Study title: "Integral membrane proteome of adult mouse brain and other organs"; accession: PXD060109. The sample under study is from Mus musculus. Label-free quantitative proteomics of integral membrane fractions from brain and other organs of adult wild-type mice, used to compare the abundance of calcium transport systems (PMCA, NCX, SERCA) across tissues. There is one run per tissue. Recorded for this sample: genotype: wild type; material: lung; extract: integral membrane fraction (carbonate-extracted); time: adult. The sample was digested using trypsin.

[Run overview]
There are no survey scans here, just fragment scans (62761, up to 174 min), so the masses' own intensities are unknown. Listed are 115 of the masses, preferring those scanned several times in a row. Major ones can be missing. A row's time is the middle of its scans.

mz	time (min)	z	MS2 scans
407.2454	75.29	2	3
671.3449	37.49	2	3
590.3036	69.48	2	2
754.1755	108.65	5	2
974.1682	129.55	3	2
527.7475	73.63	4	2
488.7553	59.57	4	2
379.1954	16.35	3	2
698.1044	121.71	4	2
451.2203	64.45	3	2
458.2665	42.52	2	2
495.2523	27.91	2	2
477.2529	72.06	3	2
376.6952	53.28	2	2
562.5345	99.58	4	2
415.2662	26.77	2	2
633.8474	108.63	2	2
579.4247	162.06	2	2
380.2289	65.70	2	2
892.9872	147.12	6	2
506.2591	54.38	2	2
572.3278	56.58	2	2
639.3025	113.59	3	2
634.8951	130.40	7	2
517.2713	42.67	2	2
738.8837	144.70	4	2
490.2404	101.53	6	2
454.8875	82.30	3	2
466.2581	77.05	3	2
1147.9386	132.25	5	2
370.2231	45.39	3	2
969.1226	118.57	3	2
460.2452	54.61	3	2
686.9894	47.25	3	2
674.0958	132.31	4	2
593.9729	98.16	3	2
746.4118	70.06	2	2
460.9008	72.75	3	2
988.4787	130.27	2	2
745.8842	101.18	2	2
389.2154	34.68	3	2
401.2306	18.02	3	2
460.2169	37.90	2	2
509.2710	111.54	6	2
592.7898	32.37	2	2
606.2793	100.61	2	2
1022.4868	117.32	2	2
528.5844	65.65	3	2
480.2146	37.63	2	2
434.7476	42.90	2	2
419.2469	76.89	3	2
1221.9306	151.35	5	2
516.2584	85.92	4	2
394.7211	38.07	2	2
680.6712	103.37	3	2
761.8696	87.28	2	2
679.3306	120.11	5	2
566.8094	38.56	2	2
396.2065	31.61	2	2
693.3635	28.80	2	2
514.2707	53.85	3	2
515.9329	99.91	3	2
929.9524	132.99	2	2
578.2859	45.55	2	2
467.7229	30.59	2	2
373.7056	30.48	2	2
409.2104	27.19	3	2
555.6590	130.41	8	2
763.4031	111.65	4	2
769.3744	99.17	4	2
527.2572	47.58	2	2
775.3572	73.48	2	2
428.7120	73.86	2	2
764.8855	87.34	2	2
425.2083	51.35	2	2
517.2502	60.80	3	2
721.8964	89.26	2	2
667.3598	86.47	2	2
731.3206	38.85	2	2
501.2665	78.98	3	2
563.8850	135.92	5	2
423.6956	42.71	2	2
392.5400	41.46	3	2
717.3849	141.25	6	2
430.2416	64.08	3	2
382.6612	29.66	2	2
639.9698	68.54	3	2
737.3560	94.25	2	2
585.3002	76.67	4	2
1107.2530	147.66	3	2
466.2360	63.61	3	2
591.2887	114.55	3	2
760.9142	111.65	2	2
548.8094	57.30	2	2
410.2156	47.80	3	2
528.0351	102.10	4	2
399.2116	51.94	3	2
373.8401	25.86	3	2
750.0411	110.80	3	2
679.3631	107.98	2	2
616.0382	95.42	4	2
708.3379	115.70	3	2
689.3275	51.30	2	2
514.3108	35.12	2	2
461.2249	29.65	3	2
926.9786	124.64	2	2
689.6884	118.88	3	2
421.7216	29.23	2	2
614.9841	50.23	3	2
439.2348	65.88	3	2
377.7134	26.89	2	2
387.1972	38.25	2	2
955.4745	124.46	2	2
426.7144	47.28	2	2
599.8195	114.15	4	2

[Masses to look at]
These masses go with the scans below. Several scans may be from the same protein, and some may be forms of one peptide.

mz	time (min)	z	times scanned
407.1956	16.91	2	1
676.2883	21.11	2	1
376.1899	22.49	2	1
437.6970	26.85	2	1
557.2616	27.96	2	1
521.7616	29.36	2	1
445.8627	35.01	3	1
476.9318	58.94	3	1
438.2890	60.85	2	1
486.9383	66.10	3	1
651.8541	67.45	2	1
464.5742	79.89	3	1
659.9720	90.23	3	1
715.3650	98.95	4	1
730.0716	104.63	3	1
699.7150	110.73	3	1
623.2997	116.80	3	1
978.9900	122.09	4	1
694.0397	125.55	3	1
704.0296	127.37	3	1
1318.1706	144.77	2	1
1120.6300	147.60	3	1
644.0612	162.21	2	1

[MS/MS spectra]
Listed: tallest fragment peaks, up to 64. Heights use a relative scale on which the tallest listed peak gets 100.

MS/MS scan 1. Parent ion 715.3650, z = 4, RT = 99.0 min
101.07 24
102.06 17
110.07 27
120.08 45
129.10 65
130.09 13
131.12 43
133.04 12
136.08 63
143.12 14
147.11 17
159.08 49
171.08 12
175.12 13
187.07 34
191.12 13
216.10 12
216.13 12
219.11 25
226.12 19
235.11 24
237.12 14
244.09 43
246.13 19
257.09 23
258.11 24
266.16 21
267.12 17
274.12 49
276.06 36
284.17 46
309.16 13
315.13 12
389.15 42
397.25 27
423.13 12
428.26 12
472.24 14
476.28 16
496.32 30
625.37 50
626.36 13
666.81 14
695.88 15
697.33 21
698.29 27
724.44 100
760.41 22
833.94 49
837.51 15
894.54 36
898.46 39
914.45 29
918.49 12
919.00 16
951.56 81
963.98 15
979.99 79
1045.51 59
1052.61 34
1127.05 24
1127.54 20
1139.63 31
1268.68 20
Possible sequences: {"IC[Carbamidomethyl]DFSNASKPQTIQESTGGIVEVLHK": "99%"}
From: Peroxisomal multifunctional enzyme type 2 (Hsd17b4, P51660)
Ion assignments: 101.07 = immonium Q, 102.06 = immonium E, 110.07 = immonium H, 120.08 = immonium F, 129.10 = y1-H2O, 130.09 = y1-NH3, 133.04 = immonium C(cam), 147.11 = y1, 216.10 = TGG internal, 246.13 = a2, 266.16 = y2-H2O, 274.12 = b2, 284.17 = y2, 389.15 = b3, 397.25 = y3, 423.13 = C[Carbamidomethyl]DF internal, 472.24 = TIQE internal, 476.28 = y9^2, 496.32 = y4, 625.37 = y5, 666.81 = b12-NH3^2, 724.44 = y6, 837.51 = y7, 894.54 = y8, 918.49 = y17^2, 951.56 = y9, 1052.61 = y10, 1139.63 = y11, 1268.68 = y12

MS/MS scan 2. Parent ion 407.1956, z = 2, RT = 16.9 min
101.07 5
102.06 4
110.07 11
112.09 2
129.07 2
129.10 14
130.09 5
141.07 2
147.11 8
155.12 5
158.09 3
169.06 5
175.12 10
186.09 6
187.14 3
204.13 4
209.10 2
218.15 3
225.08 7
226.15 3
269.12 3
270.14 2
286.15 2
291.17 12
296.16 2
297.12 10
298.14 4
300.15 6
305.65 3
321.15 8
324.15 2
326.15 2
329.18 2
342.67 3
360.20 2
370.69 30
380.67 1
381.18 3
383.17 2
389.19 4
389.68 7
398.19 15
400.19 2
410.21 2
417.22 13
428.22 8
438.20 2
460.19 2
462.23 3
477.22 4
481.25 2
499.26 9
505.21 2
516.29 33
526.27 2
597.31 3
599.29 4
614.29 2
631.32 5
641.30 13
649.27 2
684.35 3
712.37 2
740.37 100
Possible sequences: {"EGQAHSGK": "99%"}
From: Solute carrier family 2, facilitated glucose transporter member 3 (Slc2a3, P32037)
Ion assignments: 101.07 = immonium Q, 102.06 = a1, 110.07 = immonium H, 129.10 = y1-H2O, 130.09 = y1-NH3, 147.11 = y1, 169.06 = b2-H2O, 204.13 = y2, 291.17 = y3, 297.12 = b3-H2O, 305.65 = y6-NH3^2, 342.67 = y7^2, 398.19 = parent-H2O^2, 410.21 = y4-H2O, 428.22 = y4, 481.25 = y5-H2O, 499.26 = y5, 505.21 = b5-H2O, 649.27 = b7-H2O, 684.35 = y7

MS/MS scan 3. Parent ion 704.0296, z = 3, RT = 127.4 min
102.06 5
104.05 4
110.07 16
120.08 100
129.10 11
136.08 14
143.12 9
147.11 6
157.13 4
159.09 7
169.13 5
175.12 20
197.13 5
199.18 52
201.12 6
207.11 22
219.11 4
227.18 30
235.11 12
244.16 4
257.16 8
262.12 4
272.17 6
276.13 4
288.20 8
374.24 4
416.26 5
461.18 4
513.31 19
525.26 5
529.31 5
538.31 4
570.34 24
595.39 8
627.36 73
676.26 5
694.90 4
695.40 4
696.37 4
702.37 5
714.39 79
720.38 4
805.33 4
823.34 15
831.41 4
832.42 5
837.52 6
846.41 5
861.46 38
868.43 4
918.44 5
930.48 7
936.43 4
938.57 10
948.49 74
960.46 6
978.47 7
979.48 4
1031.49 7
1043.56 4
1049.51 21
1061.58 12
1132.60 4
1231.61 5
Possible sequences: {"LIFGGTMGSNALSFSGGPGALR": "99%"}
From: Keratin, type II cytoskeletal 7 (Krt7, Q9DCV7) (or a close relative)
Ion assignments: 104.05 = immonium M, 120.08 = immonium F, 175.12 = y1, 199.18 = a2, 201.12 = LS internal, 207.11 = SF-CO internal, 227.18 = b2, 235.11 = SF internal, 257.16 = y5^2, 262.12 = FGG internal, 288.20 = y2, 374.24 = b3, 416.26 = y4, 513.31 = y5, 570.34 = y6, 627.36 = y7, 702.37 = b7-H2O, 714.39 = y8, 720.38 = b7, 831.41 = y18-H2O^2, 846.41 = b9-H2O, 861.46 = y9, 930.48 = y10-H2O, 948.49 = y10, 960.46 = b10-H2O, 978.47 = b10, 1031.49 = b11-H2O, 1043.56 = y11-H2O, 1049.51 = b11, 1061.58 = y11, 1132.60 = y12, 1231.61 = b13-H2O

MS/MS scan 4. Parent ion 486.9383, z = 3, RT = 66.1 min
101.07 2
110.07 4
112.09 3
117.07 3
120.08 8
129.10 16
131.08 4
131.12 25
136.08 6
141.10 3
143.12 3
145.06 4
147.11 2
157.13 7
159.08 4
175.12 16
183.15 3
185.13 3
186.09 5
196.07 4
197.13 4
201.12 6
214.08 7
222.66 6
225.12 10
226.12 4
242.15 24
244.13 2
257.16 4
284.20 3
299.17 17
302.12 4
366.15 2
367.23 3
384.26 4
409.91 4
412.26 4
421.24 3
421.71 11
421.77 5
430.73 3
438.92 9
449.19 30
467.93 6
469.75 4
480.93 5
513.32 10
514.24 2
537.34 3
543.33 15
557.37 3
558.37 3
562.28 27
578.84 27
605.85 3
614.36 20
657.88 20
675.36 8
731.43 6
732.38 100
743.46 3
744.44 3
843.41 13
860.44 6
Possible sequences: {"GSSAADKVVAEIRR": "99%"}
From: Peroxisomal multifunctional enzyme type 2 (Hsd17b4, P51660)
Ion assignments: 112.09 = immonium R-NH3, 117.07 = a2, 145.06 = b2, 175.12 = y1, 214.08 = b3-H2O, 222.66 = y3^2, 409.91 = y11^3, 438.92 = y12^3, 467.93 = y13^3, 480.93 = parent-H2O^3, 543.33 = y9^2, 578.84 = y10^2, 605.85 = y11-NH3^2, 614.36 = y11^2, 657.88 = y12^2, 743.46 = y6
Further peaks fit a co-eluting peptide: LQGLLGC[Carbamidomethyl]GR, 2+, precursor 487.27. Ions: 242.15 = b2, 299.17 = b3, 412.26 = b4, 449.19 = y4, 562.28 = y5, 675.36 = y6, 732.38 = y7, 860.44 = y8

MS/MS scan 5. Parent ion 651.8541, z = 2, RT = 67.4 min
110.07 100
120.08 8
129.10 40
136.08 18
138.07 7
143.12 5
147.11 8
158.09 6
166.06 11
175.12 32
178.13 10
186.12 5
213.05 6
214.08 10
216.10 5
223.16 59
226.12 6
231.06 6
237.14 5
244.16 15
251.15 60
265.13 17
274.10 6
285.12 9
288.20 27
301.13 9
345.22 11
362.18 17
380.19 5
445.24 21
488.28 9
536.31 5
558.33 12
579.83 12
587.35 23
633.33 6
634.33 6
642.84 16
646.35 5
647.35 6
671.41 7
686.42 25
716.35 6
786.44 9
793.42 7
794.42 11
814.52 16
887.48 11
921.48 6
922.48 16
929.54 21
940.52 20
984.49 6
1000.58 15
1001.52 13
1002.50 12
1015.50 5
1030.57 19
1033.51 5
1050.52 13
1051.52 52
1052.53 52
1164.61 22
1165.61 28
Compared with scan 4, the neutral mass is about 156.10 Da lighter. Recurring here: that scan's y1. Moved by the same mass, divided by the ion's charge: that scan's y6 to 587.35 (y5 here), y11^2 to 536.31 (y10^2 here), y12^2 to 579.83 (y11^2 here).
Possible sequences: {"GSSAADKVVAEIR": "99%"}
From: Peroxisomal multifunctional enzyme type 2 (Hsd17b4, P51660)
Ion assignments: 158.09 = y1-NH3, 175.12 = y1, 214.08 = b3-H2O, 285.12 = b4-H2O, 288.20 = y2, 488.28 = y4, 536.31 = y10^2, 579.83 = y11^2, 587.35 = y5, 686.42 = y6, 716.35 = b8, 814.52 = y7, 929.54 = y8, 1000.58 = y9, 1015.50 = b11
Further peaks fit a co-eluting peptide: HLEQFATEGLR, 2+, precursor 650.84. Ions: 251.15 = b2, 345.22 = y3, 380.19 = b3, 646.35 = y6, 793.42 = y7, 921.48 = y8, 1050.52 = y9

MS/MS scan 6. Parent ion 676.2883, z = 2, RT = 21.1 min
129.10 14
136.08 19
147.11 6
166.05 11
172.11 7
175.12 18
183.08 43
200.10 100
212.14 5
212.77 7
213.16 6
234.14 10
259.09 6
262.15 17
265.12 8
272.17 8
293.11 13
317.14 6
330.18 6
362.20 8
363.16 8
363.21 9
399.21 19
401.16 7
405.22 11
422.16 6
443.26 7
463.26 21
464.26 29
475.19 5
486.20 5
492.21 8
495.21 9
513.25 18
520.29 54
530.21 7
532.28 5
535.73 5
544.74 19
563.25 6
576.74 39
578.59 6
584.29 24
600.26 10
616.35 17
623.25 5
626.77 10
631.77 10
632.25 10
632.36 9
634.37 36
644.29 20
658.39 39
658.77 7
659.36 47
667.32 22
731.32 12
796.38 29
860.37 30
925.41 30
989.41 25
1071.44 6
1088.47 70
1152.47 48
Possible sequences: {"AQYEEM[Oxidation]ANHSR": "99%"}
From: Keratin, type II cytoskeletal 7 (Krt7, Q9DCV7) (or a close relative)
Ion assignments: 136.08 = immonium Y, 172.11 = a2, 175.12 = y1, 183.08 = b2-NH3, 200.10 = b2, 259.09 = EE internal, 262.15 = y2, 265.12 = YE-CO internal, 293.11 = YE internal, 363.16 = b3, 399.21 = y3, 486.20 = y8-H2O^2, 492.21 = b4, 495.21 = y8^2, 513.25 = y4, 544.74 = y9-CH4SO^2, 576.74 = y9^2, 584.29 = y5, 631.77 = y10-H2O^2, 632.25 = y10-NH3^2, 644.29 = parent-CH4SO^2, 667.32 = y6-CH4SO, 731.32 = y6, 860.37 = y7, 925.41 = y8-CH4SO, 989.41 = y8, 1088.47 = y9-CH4SO, 1152.47 = y9

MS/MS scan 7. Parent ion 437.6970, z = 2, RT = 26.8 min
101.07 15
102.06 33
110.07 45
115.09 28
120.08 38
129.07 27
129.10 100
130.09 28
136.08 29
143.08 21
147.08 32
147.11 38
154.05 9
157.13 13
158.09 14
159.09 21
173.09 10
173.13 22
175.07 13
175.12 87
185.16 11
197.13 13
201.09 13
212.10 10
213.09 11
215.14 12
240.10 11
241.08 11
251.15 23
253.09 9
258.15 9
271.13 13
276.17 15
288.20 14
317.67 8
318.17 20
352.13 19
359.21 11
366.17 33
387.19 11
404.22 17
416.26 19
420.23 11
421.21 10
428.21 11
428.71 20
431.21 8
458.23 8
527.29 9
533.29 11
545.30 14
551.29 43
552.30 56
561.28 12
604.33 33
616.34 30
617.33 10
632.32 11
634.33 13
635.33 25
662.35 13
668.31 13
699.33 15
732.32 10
Possible sequences: {"AAWDHM[Oxidation]K": "85%", "another sequence or form": "15%"}
From: Peroxisomal multifunctional enzyme type 2 (Hsd17b4, P51660)
Ion assignments: 110.07 = immonium H, 115.09 = a2, 129.10 = y1-H2O, 130.09 = y1-NH3, 143.08 = b2, 147.11 = y1, 159.09 = immonium W, 431.21 = y3, 668.31 = y5-CH4SO, 732.32 = y5

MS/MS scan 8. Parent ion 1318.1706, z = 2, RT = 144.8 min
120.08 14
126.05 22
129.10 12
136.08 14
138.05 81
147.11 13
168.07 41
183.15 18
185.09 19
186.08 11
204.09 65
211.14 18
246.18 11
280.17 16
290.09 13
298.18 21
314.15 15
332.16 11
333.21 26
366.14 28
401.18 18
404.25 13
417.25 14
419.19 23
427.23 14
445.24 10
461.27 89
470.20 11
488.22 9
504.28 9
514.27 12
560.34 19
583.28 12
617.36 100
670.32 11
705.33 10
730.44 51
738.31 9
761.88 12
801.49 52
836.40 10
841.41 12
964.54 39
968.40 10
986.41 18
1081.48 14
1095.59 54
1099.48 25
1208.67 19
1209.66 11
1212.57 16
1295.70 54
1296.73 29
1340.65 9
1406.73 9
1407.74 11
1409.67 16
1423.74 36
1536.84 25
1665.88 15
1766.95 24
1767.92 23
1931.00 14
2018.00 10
Possible sequences: {"LPSFSSSYTELQSIMYALGVGASVK": "99%"}
From: Peroxisomal multifunctional enzyme type 2 (Hsd17b4, P51660)
Ion assignments: 120.08 = immonium F, 129.10 = y1-H2O, 136.08 = immonium Y, 147.11 = y1, 183.15 = a2, 185.09 = PS internal, 211.14 = b2, 246.18 = y2, 280.17 = b3-H2O, 298.18 = b3, 314.15 = PSF-H2O internal, 332.16 = PSF internal, 333.21 = y3, 404.25 = y4, 417.25 = a4, 419.19 = PSFS internal, 427.23 = b4-H2O, 445.24 = b4, 461.27 = y5, 514.27 = b5-H2O, 560.34 = y6, 617.36 = y7, 730.44 = y8, 801.49 = y9, 964.54 = y10, 1081.48 = b10-H2O, 1095.59 = y11, 1099.48 = b10, 1208.67 = y12, 1212.57 = b11, 1295.70 = y13, 1340.65 = b12, 1406.73 = y14-NH3, 1407.74 = y14-NH3 M+1, 1409.67 = b13-H2O, 1423.74 = y14, 1536.84 = y15, 1665.88 = y16

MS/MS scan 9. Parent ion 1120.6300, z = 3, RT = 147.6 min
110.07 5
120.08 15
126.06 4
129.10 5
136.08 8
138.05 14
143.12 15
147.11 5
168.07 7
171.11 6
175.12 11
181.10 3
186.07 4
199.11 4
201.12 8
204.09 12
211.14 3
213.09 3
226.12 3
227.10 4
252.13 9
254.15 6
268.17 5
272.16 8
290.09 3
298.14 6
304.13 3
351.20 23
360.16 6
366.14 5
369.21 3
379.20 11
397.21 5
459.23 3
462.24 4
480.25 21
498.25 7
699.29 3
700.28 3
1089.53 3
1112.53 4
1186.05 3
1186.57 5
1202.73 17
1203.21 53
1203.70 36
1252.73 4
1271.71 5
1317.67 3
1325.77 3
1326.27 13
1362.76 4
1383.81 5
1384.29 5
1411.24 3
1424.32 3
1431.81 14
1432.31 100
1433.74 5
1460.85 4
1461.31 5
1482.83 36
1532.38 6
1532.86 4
Possible sequences: {"EPAVTPDFVPFVQLRPLNVVAEAGEAVLLLR": "60%", "another sequence or form": "40%"}
From: Uncharacterized protein KIAA2013 (Kiaa2013, Q91X21), if the peptide is right
Ion assignments: 120.08 = immonium F, 175.12 = y1, 199.11 = a2, 227.10 = b2, 298.14 = b3, 369.21 = a4, 379.20 = b4-H2O, 397.21 = b4, 480.25 = b5-H2O, 498.25 = b5, 1325.77 = y24^2, 1431.81 = y26^2

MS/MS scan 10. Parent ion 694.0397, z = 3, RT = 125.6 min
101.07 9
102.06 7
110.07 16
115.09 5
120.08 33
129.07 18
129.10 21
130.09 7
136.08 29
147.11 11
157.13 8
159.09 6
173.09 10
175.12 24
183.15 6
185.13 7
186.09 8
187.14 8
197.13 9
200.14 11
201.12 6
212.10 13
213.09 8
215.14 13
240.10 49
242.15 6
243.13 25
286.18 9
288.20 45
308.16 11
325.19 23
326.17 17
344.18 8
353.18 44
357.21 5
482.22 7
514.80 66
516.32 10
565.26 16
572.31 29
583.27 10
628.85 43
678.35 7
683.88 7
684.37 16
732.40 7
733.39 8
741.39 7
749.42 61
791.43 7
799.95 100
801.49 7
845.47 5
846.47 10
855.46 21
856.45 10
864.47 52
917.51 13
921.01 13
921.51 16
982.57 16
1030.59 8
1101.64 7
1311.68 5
Possible sequences: {"[Gln->pyro-Glu]-QQLETLQLDGGRLEVELR": "99%"}
From: Keratin, type II cytoskeletal 7 (Krt7, Q9DCV7) (or a close relative)
Ion assignments: 101.07 = immonium Q, 102.06 = immonium E, 175.12 = y1, 187.14 = TL-CO internal, 197.13 = TL-H2O internal, 212.10 = a2, 215.14 = TL internal, 240.10 = b2, 242.15 = QL internal, 243.13 = LE internal, 288.20 = y2, 325.19 = a3, 326.17 = LET-H2O internal, 344.18 = LET internal, 353.18 = b3, 482.22 = b4, 514.80 = y9^2, 516.32 = y4, 565.26 = b5-H2O, 572.31 = y10^2, 583.27 = b5, 628.85 = y11^2, 678.35 = b6-H2O, 683.88 = y12-H2O^2, 684.37 = y12-NH3^2, 749.42 = y13^2, 791.43 = y14-NH3^2, 799.95 = y14^2, 855.46 = y15-H2O^2, 864.47 = y15^2, 921.01 = y16^2, 921.51 = y16^2 M+1

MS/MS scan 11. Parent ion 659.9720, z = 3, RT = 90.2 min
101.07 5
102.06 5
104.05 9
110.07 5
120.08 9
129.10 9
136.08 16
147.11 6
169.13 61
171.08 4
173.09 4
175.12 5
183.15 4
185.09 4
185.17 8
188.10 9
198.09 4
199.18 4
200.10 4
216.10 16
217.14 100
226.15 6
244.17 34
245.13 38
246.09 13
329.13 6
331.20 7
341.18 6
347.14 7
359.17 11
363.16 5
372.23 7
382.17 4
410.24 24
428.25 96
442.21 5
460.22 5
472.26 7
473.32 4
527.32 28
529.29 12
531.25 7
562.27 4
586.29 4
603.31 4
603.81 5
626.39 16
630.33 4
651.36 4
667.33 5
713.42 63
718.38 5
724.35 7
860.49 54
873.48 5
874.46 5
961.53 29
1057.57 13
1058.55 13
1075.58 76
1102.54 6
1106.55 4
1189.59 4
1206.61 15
Possible sequences: {"EAAQMDMVNDGVEDLRGK": "90%"}
From: Glutathione S-transferase P 1 (Gstp1, P19157)
Ion assignments: 101.07 = immonium Q, 102.06 = a1, 104.05 = immonium M, 129.10 = y1-H2O, 147.11 = y1, 173.09 = a2, 382.17 = b4-H2O, 473.32 = y4, 724.35 = y13^2, 873.48 = y8, 1102.54 = y10
Further peaks fit a co-eluting peptide: IMNTFSVVPSPK, 2+, precursor 660.35. Ions: 244.17 = y2, 245.13 = b2, 331.20 = y3, 359.17 = b3, 428.25 = y4, 460.22 = b4, 527.32 = y5, 626.39 = y6, 713.42 = y7, 860.49 = y8, 961.53 = y9, 1075.58 = y10, 1206.61 = y11

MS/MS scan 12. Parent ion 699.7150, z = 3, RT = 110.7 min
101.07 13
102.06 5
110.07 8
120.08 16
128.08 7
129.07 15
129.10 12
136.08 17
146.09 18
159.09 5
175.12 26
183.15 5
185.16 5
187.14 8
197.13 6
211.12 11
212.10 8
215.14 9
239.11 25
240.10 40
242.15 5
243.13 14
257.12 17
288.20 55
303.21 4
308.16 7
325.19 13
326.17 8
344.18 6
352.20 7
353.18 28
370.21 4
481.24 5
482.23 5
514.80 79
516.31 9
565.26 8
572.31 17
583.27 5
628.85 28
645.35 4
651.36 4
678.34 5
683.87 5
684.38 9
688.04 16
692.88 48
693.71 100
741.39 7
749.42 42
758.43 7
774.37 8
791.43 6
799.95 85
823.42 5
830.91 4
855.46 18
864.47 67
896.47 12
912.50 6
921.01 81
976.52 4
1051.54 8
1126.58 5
Against scan 10, this peptide measures about 17.03 Da heavier. The peaks in common include scan 10's y4, y9^2, y10^2, y11^2, y13^2, y14^2, y15^2 and y16^2. Moved by the same mass: that scan's b2 to 257.12, b3 to 370.21.
Possible sequences: {"QQLETLQLDGGRLEVELR": "99%"}
From: Keratin, type II cytoskeletal 7 (Krt7, Q9DCV7) (or a close relative)
Ion assignments: 101.07 = a1, 102.06 = immonium E, 175.12 = y1, 187.14 = TL-CO internal, 197.13 = TL-H2O internal, 215.14 = TL internal, 239.11 = b2-H2O, 240.10 = b2-NH3, 242.15 = QL internal, 243.13 = LE internal, 257.12 = b2, 288.20 = y2, 344.18 = LET internal, 352.20 = b3-H2O, 353.18 = b3-NH3, 370.21 = b3, 481.24 = b4-H2O, 482.23 = b4-NH3, 514.80 = y9^2, 516.31 = y4, 572.31 = y10^2, 583.27 = b5-NH3, 628.85 = y11^2, 645.35 = y5, 683.87 = y12-H2O^2, 692.88 = y12^2, 693.71 = parent-H2O^3, 749.42 = y13^2, 758.43 = y6, 799.95 = y14^2, 823.42 = b7-H2O, 855.46 = y15-H2O^2, 864.47 = y15^2, 896.47 = b16-H2O^2, 912.50 = y16-NH3^2, 921.01 = y16^2, 976.52 = y17-NH3^2, 1051.54 = b9-H2O, 1126.58 = b10

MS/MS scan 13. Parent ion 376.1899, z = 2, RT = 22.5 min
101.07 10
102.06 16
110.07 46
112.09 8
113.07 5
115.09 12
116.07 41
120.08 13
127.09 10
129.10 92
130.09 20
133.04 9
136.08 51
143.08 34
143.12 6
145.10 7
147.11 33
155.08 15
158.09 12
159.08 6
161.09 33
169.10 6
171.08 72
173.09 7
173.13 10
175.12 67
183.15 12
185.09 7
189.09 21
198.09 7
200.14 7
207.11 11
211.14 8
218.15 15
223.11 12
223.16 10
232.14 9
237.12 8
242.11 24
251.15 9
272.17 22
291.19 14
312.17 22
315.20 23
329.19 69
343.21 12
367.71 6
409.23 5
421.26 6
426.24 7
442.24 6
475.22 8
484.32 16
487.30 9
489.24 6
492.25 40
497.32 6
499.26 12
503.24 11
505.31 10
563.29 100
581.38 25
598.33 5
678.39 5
Possible sequences: {"STAYPGR": "99%"}
From: Keratin, type II cytoskeletal 7 (Krt7, Q9DCV7) (or a close relative)
Ion assignments: 112.09 = immonium R-NH3, 127.09 = PG-CO internal, 136.08 = immonium Y, 145.10 = TA-CO internal, 155.08 = PG internal, 158.09 = y1-NH3, 161.09 = a2, 171.08 = b2-H2O, 173.09 = TA internal, 175.12 = y1, 189.09 = b2, 232.14 = y2, 242.11 = b3-H2O, 312.17 = y3-NH3, 329.19 = y3, 492.25 = y4, 563.29 = y5

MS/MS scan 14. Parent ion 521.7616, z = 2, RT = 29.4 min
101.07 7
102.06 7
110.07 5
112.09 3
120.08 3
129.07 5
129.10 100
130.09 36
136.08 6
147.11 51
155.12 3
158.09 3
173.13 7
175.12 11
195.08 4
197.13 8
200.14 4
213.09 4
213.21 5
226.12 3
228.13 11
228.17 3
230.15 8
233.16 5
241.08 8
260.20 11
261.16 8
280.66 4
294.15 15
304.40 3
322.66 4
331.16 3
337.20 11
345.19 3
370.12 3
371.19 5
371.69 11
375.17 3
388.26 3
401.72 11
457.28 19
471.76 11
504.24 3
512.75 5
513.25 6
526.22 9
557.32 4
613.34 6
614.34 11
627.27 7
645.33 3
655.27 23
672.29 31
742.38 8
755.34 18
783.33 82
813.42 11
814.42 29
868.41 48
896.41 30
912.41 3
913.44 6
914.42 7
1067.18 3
Possible sequences: {"[Gln->pyro-Glu]-QEEREQIK": "99%"}
From: Keratin, type II cytoskeletal 7 (Krt7, Q9DCV7) (or a close relative)
Ion assignments: 101.07 = immonium Q, 102.06 = immonium E, 112.09 = immonium R-NH3, 129.10 = y1-H2O, 130.09 = y1-NH3, 147.11 = y1, 213.09 = a2, 241.08 = b2, 260.20 = y2, 337.20 = y5^2, 370.12 = b3, 388.26 = y3, 401.72 = y6^2, 512.75 = parent-H2O^2, 513.25 = parent-NH3^2, 526.22 = b4, 627.27 = a5, 655.27 = b5, 783.33 = b6, 868.41 = a7, 896.41 = b7

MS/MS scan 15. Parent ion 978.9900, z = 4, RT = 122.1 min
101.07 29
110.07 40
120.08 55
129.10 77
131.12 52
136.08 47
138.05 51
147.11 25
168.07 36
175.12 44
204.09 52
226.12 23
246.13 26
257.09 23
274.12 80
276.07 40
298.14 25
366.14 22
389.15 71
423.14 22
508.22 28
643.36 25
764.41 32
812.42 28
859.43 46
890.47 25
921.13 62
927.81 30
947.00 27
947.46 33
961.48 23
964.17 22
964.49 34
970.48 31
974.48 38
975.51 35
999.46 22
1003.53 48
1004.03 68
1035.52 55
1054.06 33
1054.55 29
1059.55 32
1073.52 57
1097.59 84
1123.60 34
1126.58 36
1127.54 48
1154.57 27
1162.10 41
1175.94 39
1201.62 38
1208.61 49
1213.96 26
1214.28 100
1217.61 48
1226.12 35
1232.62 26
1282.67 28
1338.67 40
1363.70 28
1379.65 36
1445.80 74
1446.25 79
Compared with scan 1, the neutral mass is about 1054.50 Da heavier. Recurring here: that scan's b2 and b3. Moved by the same mass, divided by the ion's charge: that scan's y1 to 1201.62 (y11 here), y2 to 1338.67 (y12 here), y9^2 to 1003.53 (y19^2 here).
Possible sequences: {"IC[Carbamidomethyl]DFSNASKPQTIQESTGGIVEVLHKVDSEGISPNR": "90%"}
From: Peroxisomal multifunctional enzyme type 2 (Hsd17b4, P51660)
Ion assignments: 101.07 = immonium Q, 110.07 = immonium H, 120.08 = immonium F, 175.12 = y1, 246.13 = a2, 274.12 = b2, 389.15 = b3, 423.14 = C[Carbamidomethyl]DF internal, 643.36 = y6, 859.43 = y8, 947.46 = b26^3, 964.17 = y27^3, 974.48 = parent-H2O^4, 1003.53 = y19^2, 1004.03 = y19^2 M+1, 1054.06 = y20^2, 1059.55 = y30^3, 1073.52 = y10, 1097.59 = y21^2, 1126.58 = y32^3, 1162.10 = y22^2, 1201.62 = y11, 1213.96 = y34^3, 1217.61 = y23-NH3^2, 1226.12 = y23^2, 1282.67 = y24^2, 1338.67 = y12

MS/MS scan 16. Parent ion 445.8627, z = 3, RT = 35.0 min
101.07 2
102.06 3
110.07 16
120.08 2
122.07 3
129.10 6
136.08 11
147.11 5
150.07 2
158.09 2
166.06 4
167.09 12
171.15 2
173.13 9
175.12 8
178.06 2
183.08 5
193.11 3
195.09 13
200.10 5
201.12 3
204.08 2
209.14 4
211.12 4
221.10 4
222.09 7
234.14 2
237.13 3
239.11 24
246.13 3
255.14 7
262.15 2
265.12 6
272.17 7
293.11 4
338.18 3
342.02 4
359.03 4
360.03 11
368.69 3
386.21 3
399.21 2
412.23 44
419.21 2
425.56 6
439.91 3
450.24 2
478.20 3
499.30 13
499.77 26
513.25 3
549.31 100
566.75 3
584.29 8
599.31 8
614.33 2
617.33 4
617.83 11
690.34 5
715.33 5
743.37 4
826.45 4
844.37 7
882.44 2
Compared with scan 6, this peptide measures about 16.00 Da lighter. The peaks in common include scan 6's b2, y1, y2, y3, y4 and y5. Shifted by that mass: that scan's y6 to 715.33, y7 to 844.37.
Possible sequences: {"AQYEEMANHSR": "99%"}
From: Keratin, type II cytoskeletal 7 (Krt7, Q9DCV7) (or a close relative)
Ion assignments: 101.07 = immonium Q, 102.06 = immonium E, 110.07 = immonium H, 136.08 = immonium Y, 158.09 = y1-NH3, 175.12 = y1, 183.08 = b2-NH3, 200.10 = b2, 262.15 = y2, 399.21 = y3, 478.20 = y8-H2O^2, 513.25 = y4, 584.29 = y5, 715.33 = y6, 844.37 = y7
Further peaks fit a co-eluting peptide: THVVREDLNPR, 3+, precursor 445.91. Ions: 239.11 = b2, 272.17 = y2, 338.18 = b3, 386.21 = y3, 499.30 = y4, 614.33 = y5, 743.37 = y6

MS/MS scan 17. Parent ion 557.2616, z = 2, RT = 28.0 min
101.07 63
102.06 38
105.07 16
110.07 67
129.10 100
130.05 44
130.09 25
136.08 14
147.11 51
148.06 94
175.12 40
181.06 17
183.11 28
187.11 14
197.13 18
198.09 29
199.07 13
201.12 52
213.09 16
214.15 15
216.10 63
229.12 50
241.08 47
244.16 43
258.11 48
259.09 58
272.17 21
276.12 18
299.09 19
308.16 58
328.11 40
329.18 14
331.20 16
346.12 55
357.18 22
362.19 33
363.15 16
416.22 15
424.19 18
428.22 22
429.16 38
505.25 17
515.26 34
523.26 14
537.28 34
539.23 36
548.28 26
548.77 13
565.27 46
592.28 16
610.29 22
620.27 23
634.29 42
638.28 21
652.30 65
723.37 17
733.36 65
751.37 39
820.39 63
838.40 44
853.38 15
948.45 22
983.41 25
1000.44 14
Possible sequences: {"LDQAHSVSQE": "99%"}
From: Adhesion G protein-coupled receptor G3 (Adgrg3, Q8R0T6)
Ion assignments: 101.07 = immonium Q, 102.06 = immonium E, 110.07 = immonium H, 130.05 = y1-H2O, 148.06 = y1, 187.11 = SV internal, 198.09 = SQ-H2O internal, 201.12 = a2, 216.10 = SQ internal, 229.12 = b2, 258.11 = y2-H2O, 259.09 = y2-NH3, 276.12 = y2, 329.18 = a3, 346.12 = y3-NH3, 357.18 = b3, 363.15 = y3, 424.19 = QAHS internal, 428.22 = b4, 537.28 = a5, 565.27 = b5, 634.29 = b6-H2O, 652.30 = b6, 723.37 = a7, 733.36 = b7-H2O, 751.37 = b7, 820.39 = b8-H2O, 838.40 = b8, 948.45 = b9-H2O, 983.41 = y9-NH3, 1000.44 = y9

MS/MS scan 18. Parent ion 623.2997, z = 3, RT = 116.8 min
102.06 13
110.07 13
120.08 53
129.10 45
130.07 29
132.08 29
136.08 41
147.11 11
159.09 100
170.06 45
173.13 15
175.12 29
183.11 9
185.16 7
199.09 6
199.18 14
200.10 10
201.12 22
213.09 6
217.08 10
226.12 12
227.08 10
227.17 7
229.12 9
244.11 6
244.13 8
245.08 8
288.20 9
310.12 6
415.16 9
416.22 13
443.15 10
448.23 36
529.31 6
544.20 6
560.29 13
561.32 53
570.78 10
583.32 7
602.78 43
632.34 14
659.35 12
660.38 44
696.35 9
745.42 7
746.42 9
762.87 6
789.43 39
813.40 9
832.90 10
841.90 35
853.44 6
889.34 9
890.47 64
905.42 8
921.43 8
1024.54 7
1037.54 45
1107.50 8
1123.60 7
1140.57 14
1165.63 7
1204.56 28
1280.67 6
Possible sequences: unassigned

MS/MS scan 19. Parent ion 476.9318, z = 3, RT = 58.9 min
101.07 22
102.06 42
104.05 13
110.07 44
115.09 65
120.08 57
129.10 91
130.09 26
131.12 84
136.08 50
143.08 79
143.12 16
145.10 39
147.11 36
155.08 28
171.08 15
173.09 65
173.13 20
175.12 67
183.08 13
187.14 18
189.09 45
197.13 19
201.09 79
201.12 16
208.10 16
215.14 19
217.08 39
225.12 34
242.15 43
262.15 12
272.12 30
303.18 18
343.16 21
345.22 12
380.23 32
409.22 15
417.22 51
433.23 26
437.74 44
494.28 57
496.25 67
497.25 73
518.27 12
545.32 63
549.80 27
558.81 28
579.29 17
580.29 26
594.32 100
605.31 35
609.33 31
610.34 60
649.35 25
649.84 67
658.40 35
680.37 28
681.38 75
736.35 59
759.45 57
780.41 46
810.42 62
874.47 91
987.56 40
Possible sequences: {"LQAEIDTLKNQR": "99%"}
From: Keratin, type II cytoskeletal 7 (Krt7, Q9DCV7) (or a close relative)
Ion assignments: 101.07 = immonium Q, 102.06 = immonium E, 175.12 = y1, 225.12 = b2-NH3, 242.15 = b2, 303.18 = y2, 380.23 = y6^2, 417.22 = y3, 437.74 = y7^2, 494.28 = y8^2, 545.32 = y4, 549.80 = y9-H2O^2, 558.81 = y9^2, 594.32 = y10^2, 649.35 = y11-H2O^2, 649.84 = y11-NH3^2, 658.40 = y5, 759.45 = y6, 874.47 = y7, 987.56 = y8

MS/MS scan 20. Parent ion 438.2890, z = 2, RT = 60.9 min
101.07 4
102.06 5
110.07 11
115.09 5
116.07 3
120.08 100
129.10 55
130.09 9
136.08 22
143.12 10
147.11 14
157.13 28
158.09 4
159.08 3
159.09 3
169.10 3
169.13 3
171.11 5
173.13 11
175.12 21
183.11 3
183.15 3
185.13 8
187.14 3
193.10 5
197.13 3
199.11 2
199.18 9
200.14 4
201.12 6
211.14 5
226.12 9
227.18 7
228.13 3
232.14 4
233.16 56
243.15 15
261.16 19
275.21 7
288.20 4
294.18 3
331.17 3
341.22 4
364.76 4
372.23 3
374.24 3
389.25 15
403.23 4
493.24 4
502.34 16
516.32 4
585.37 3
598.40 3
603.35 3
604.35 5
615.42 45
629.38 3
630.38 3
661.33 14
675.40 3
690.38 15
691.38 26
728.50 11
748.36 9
Possible sequences: {"FLLINKK": "99%"}
From: Solute carrier family 2, facilitated glucose transporter member 3 (Slc2a3, P32037)
Ion assignments: 120.08 = immonium F, 129.10 = y1-H2O, 130.09 = y1-NH3, 147.11 = y1, 199.18 = LL-CO internal, 200.14 = IN-CO internal, 227.18 = LL internal, 228.13 = IN internal, 233.16 = a2, 243.15 = NK internal, 261.16 = b2, 275.21 = y2, 341.22 = LIN internal, 364.76 = y6^2, 372.23 = y3-NH3, 374.24 = b3, 389.25 = y3, 502.34 = y4, 598.40 = y5-NH3, 615.42 = y5, 728.50 = y6

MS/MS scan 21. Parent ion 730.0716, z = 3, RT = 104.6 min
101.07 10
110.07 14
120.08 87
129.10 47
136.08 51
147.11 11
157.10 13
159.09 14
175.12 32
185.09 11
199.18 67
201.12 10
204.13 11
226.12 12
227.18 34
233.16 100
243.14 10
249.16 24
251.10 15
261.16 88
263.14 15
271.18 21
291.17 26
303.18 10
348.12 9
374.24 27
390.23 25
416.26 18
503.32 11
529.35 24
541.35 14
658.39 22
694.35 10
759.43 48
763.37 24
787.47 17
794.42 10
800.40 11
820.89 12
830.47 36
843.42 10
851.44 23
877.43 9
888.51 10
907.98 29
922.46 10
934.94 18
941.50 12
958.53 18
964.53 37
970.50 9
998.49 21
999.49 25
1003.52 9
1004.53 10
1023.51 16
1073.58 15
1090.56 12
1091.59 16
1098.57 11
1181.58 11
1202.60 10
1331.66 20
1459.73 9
Against scan 20, the neutral mass is about 1312.63 Da heavier. Recurring here: that scan's b2 and b3. Moved by the same mass: scan 20's y1 to 1459.73 (y12 here).
Possible sequences: {"FLLINKKEEDQATEILQR": "99%"}
From: Solute carrier family 2, facilitated glucose transporter member 3 (Slc2a3, P32037)
Ion assignments: 101.07 = immonium Q, 120.08 = immonium F, 175.12 = y1, 233.16 = a2, 261.16 = b2, 303.18 = y2, 374.24 = b3, 416.26 = y3, 529.35 = y4, 658.39 = y5, 759.43 = y6, 794.42 = y13^2, 830.47 = y7, 851.44 = y14^2, 907.98 = y15^2, 941.50 = y8-NH3, 958.53 = y8, 964.53 = y16^2, 1073.58 = y9, 1202.60 = y10, 1331.66 = y11, 1459.73 = y12
Further peaks fit a co-eluting peptide: LLEASHAFEVSDTGNLIVSGK, 3+, precursor 729.72. Ions: 147.11 = y1, 204.13 = y2, 227.18 = b2, 291.17 = y3, 390.23 = y4, 503.32 = y5, 787.47 = y8, 998.49 = b9

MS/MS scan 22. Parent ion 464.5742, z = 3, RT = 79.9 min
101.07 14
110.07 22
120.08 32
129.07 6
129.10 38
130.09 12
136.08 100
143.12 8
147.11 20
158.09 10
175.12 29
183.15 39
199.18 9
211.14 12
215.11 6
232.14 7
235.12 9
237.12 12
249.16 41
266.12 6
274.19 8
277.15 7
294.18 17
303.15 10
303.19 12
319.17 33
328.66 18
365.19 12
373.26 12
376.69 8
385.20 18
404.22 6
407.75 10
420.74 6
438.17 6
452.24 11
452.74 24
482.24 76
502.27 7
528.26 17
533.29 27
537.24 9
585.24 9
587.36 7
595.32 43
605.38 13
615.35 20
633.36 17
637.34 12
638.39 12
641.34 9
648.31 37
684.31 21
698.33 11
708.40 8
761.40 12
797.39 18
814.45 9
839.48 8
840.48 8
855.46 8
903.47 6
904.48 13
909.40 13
Possible sequences: {"VGDHQFLLYSGR": "99%"}
From: Uncharacterized protein KIAA2013 (Kiaa2013, Q91X21)
Ion assignments: 101.07 = immonium Q, 110.07 = immonium H, 120.08 = immonium F, 129.10 = a2, 136.08 = immonium Y, 158.09 = y1-NH3, 175.12 = y1, 215.11 = y2-NH3, 232.14 = y2, 249.16 = LY-CO internal, 266.12 = HQ internal, 277.15 = LY internal, 319.17 = y3, 438.17 = GDHQ internal, 482.24 = y4, 537.24 = b5, 595.32 = y5, 684.31 = b6, 708.40 = y6, 797.39 = b7, 855.46 = y7

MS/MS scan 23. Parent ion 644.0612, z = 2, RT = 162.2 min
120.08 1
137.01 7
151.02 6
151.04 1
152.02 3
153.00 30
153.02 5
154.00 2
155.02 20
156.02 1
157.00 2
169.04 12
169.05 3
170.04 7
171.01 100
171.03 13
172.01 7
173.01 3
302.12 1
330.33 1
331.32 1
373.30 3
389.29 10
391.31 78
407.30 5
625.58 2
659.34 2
Possible sequences: none found

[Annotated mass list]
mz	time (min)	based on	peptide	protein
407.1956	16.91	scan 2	EGQAHSGK	Slc2a3
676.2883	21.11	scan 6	AQYEEM[Oxidation]ANHSR	Krt7 (or a close relative)
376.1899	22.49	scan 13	STAYPGR	Krt7 (or a close relative)
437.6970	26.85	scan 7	AAWDHM[Oxidation]K	Hsd17b4
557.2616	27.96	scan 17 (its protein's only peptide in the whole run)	LDQAHSVSQE	Adgrg3 (rests on one peptide)
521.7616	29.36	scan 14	[Gln->pyro-Glu]-QEEREQIK	Krt7 (or a close relative)
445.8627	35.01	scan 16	AQYEEMANHSR	Krt7 (or a close relative)
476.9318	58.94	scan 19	LQAEIDTLKNQR	Krt7 (or a close relative)
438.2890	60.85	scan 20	FLLINKK	Slc2a3
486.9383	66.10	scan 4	GSSAADKVVAEIRR	Hsd17b4
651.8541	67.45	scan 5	GSSAADKVVAEIR	Hsd17b4
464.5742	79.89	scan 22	VGDHQFLLYSGR	Kiaa2013
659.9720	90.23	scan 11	EAAQMDMVNDGVEDLRGK	Gstp1
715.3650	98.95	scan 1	IC[Carbamidomethyl]DFSNASKPQTIQESTGGIVEVLHK	Hsd17b4
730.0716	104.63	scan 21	FLLINKKEEDQATEILQR	Slc2a3
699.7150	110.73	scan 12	QQLETLQLDGGRLEVELR	Krt7 (or a close relative)
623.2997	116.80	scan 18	not assigned	-
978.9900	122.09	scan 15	IC[Carbamidomethyl]DFSNASKPQTIQESTGGIVEVLHKVDSEGISPNR	Hsd17b4
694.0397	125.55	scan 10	[Gln->pyro-Glu]-QQLETLQLDGGRLEVELR	Krt7 (or a close relative)
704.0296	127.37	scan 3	LIFGGTMGSNALSFSGGPGALR	Krt7 (or a close relative)
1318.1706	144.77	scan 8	LPSFSSSYTELQSIMYALGVGASVK	Hsd17b4
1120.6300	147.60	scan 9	EPAVTPDFVPFVQLRPLNVVAEAGEAVLLLR (uncertain)	Kiaa2013, if the peptide is right
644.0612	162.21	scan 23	not assigned	-

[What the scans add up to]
- Scans 1, 4, 5, 7, 8 and 15: 6 peptides of Peroxisomal multifunctional enzyme type 2 (Hsd17b4, P51660). These scans cover residues 51-64, 133-139, 276-311 and 331-355 of its 735 residues.
- Scans 2, 20 and 21: 3 peptides of Solute carrier family 2, facilitated glucose transporter member 3 (Slc2a3, P32037). These scans cover residues 211-228 and 466-473 of its 493 residues.
- Scans 3, 6, 10, 12, 13, 14, 16 and 19: 6 peptides of Keratin, type II cytoskeletal 7 (Krt7, Q9DCV7). These scans cover residues 9-15, 83-90, 144-161, 260-270, 312-323 and 420-441 of its 457 residues.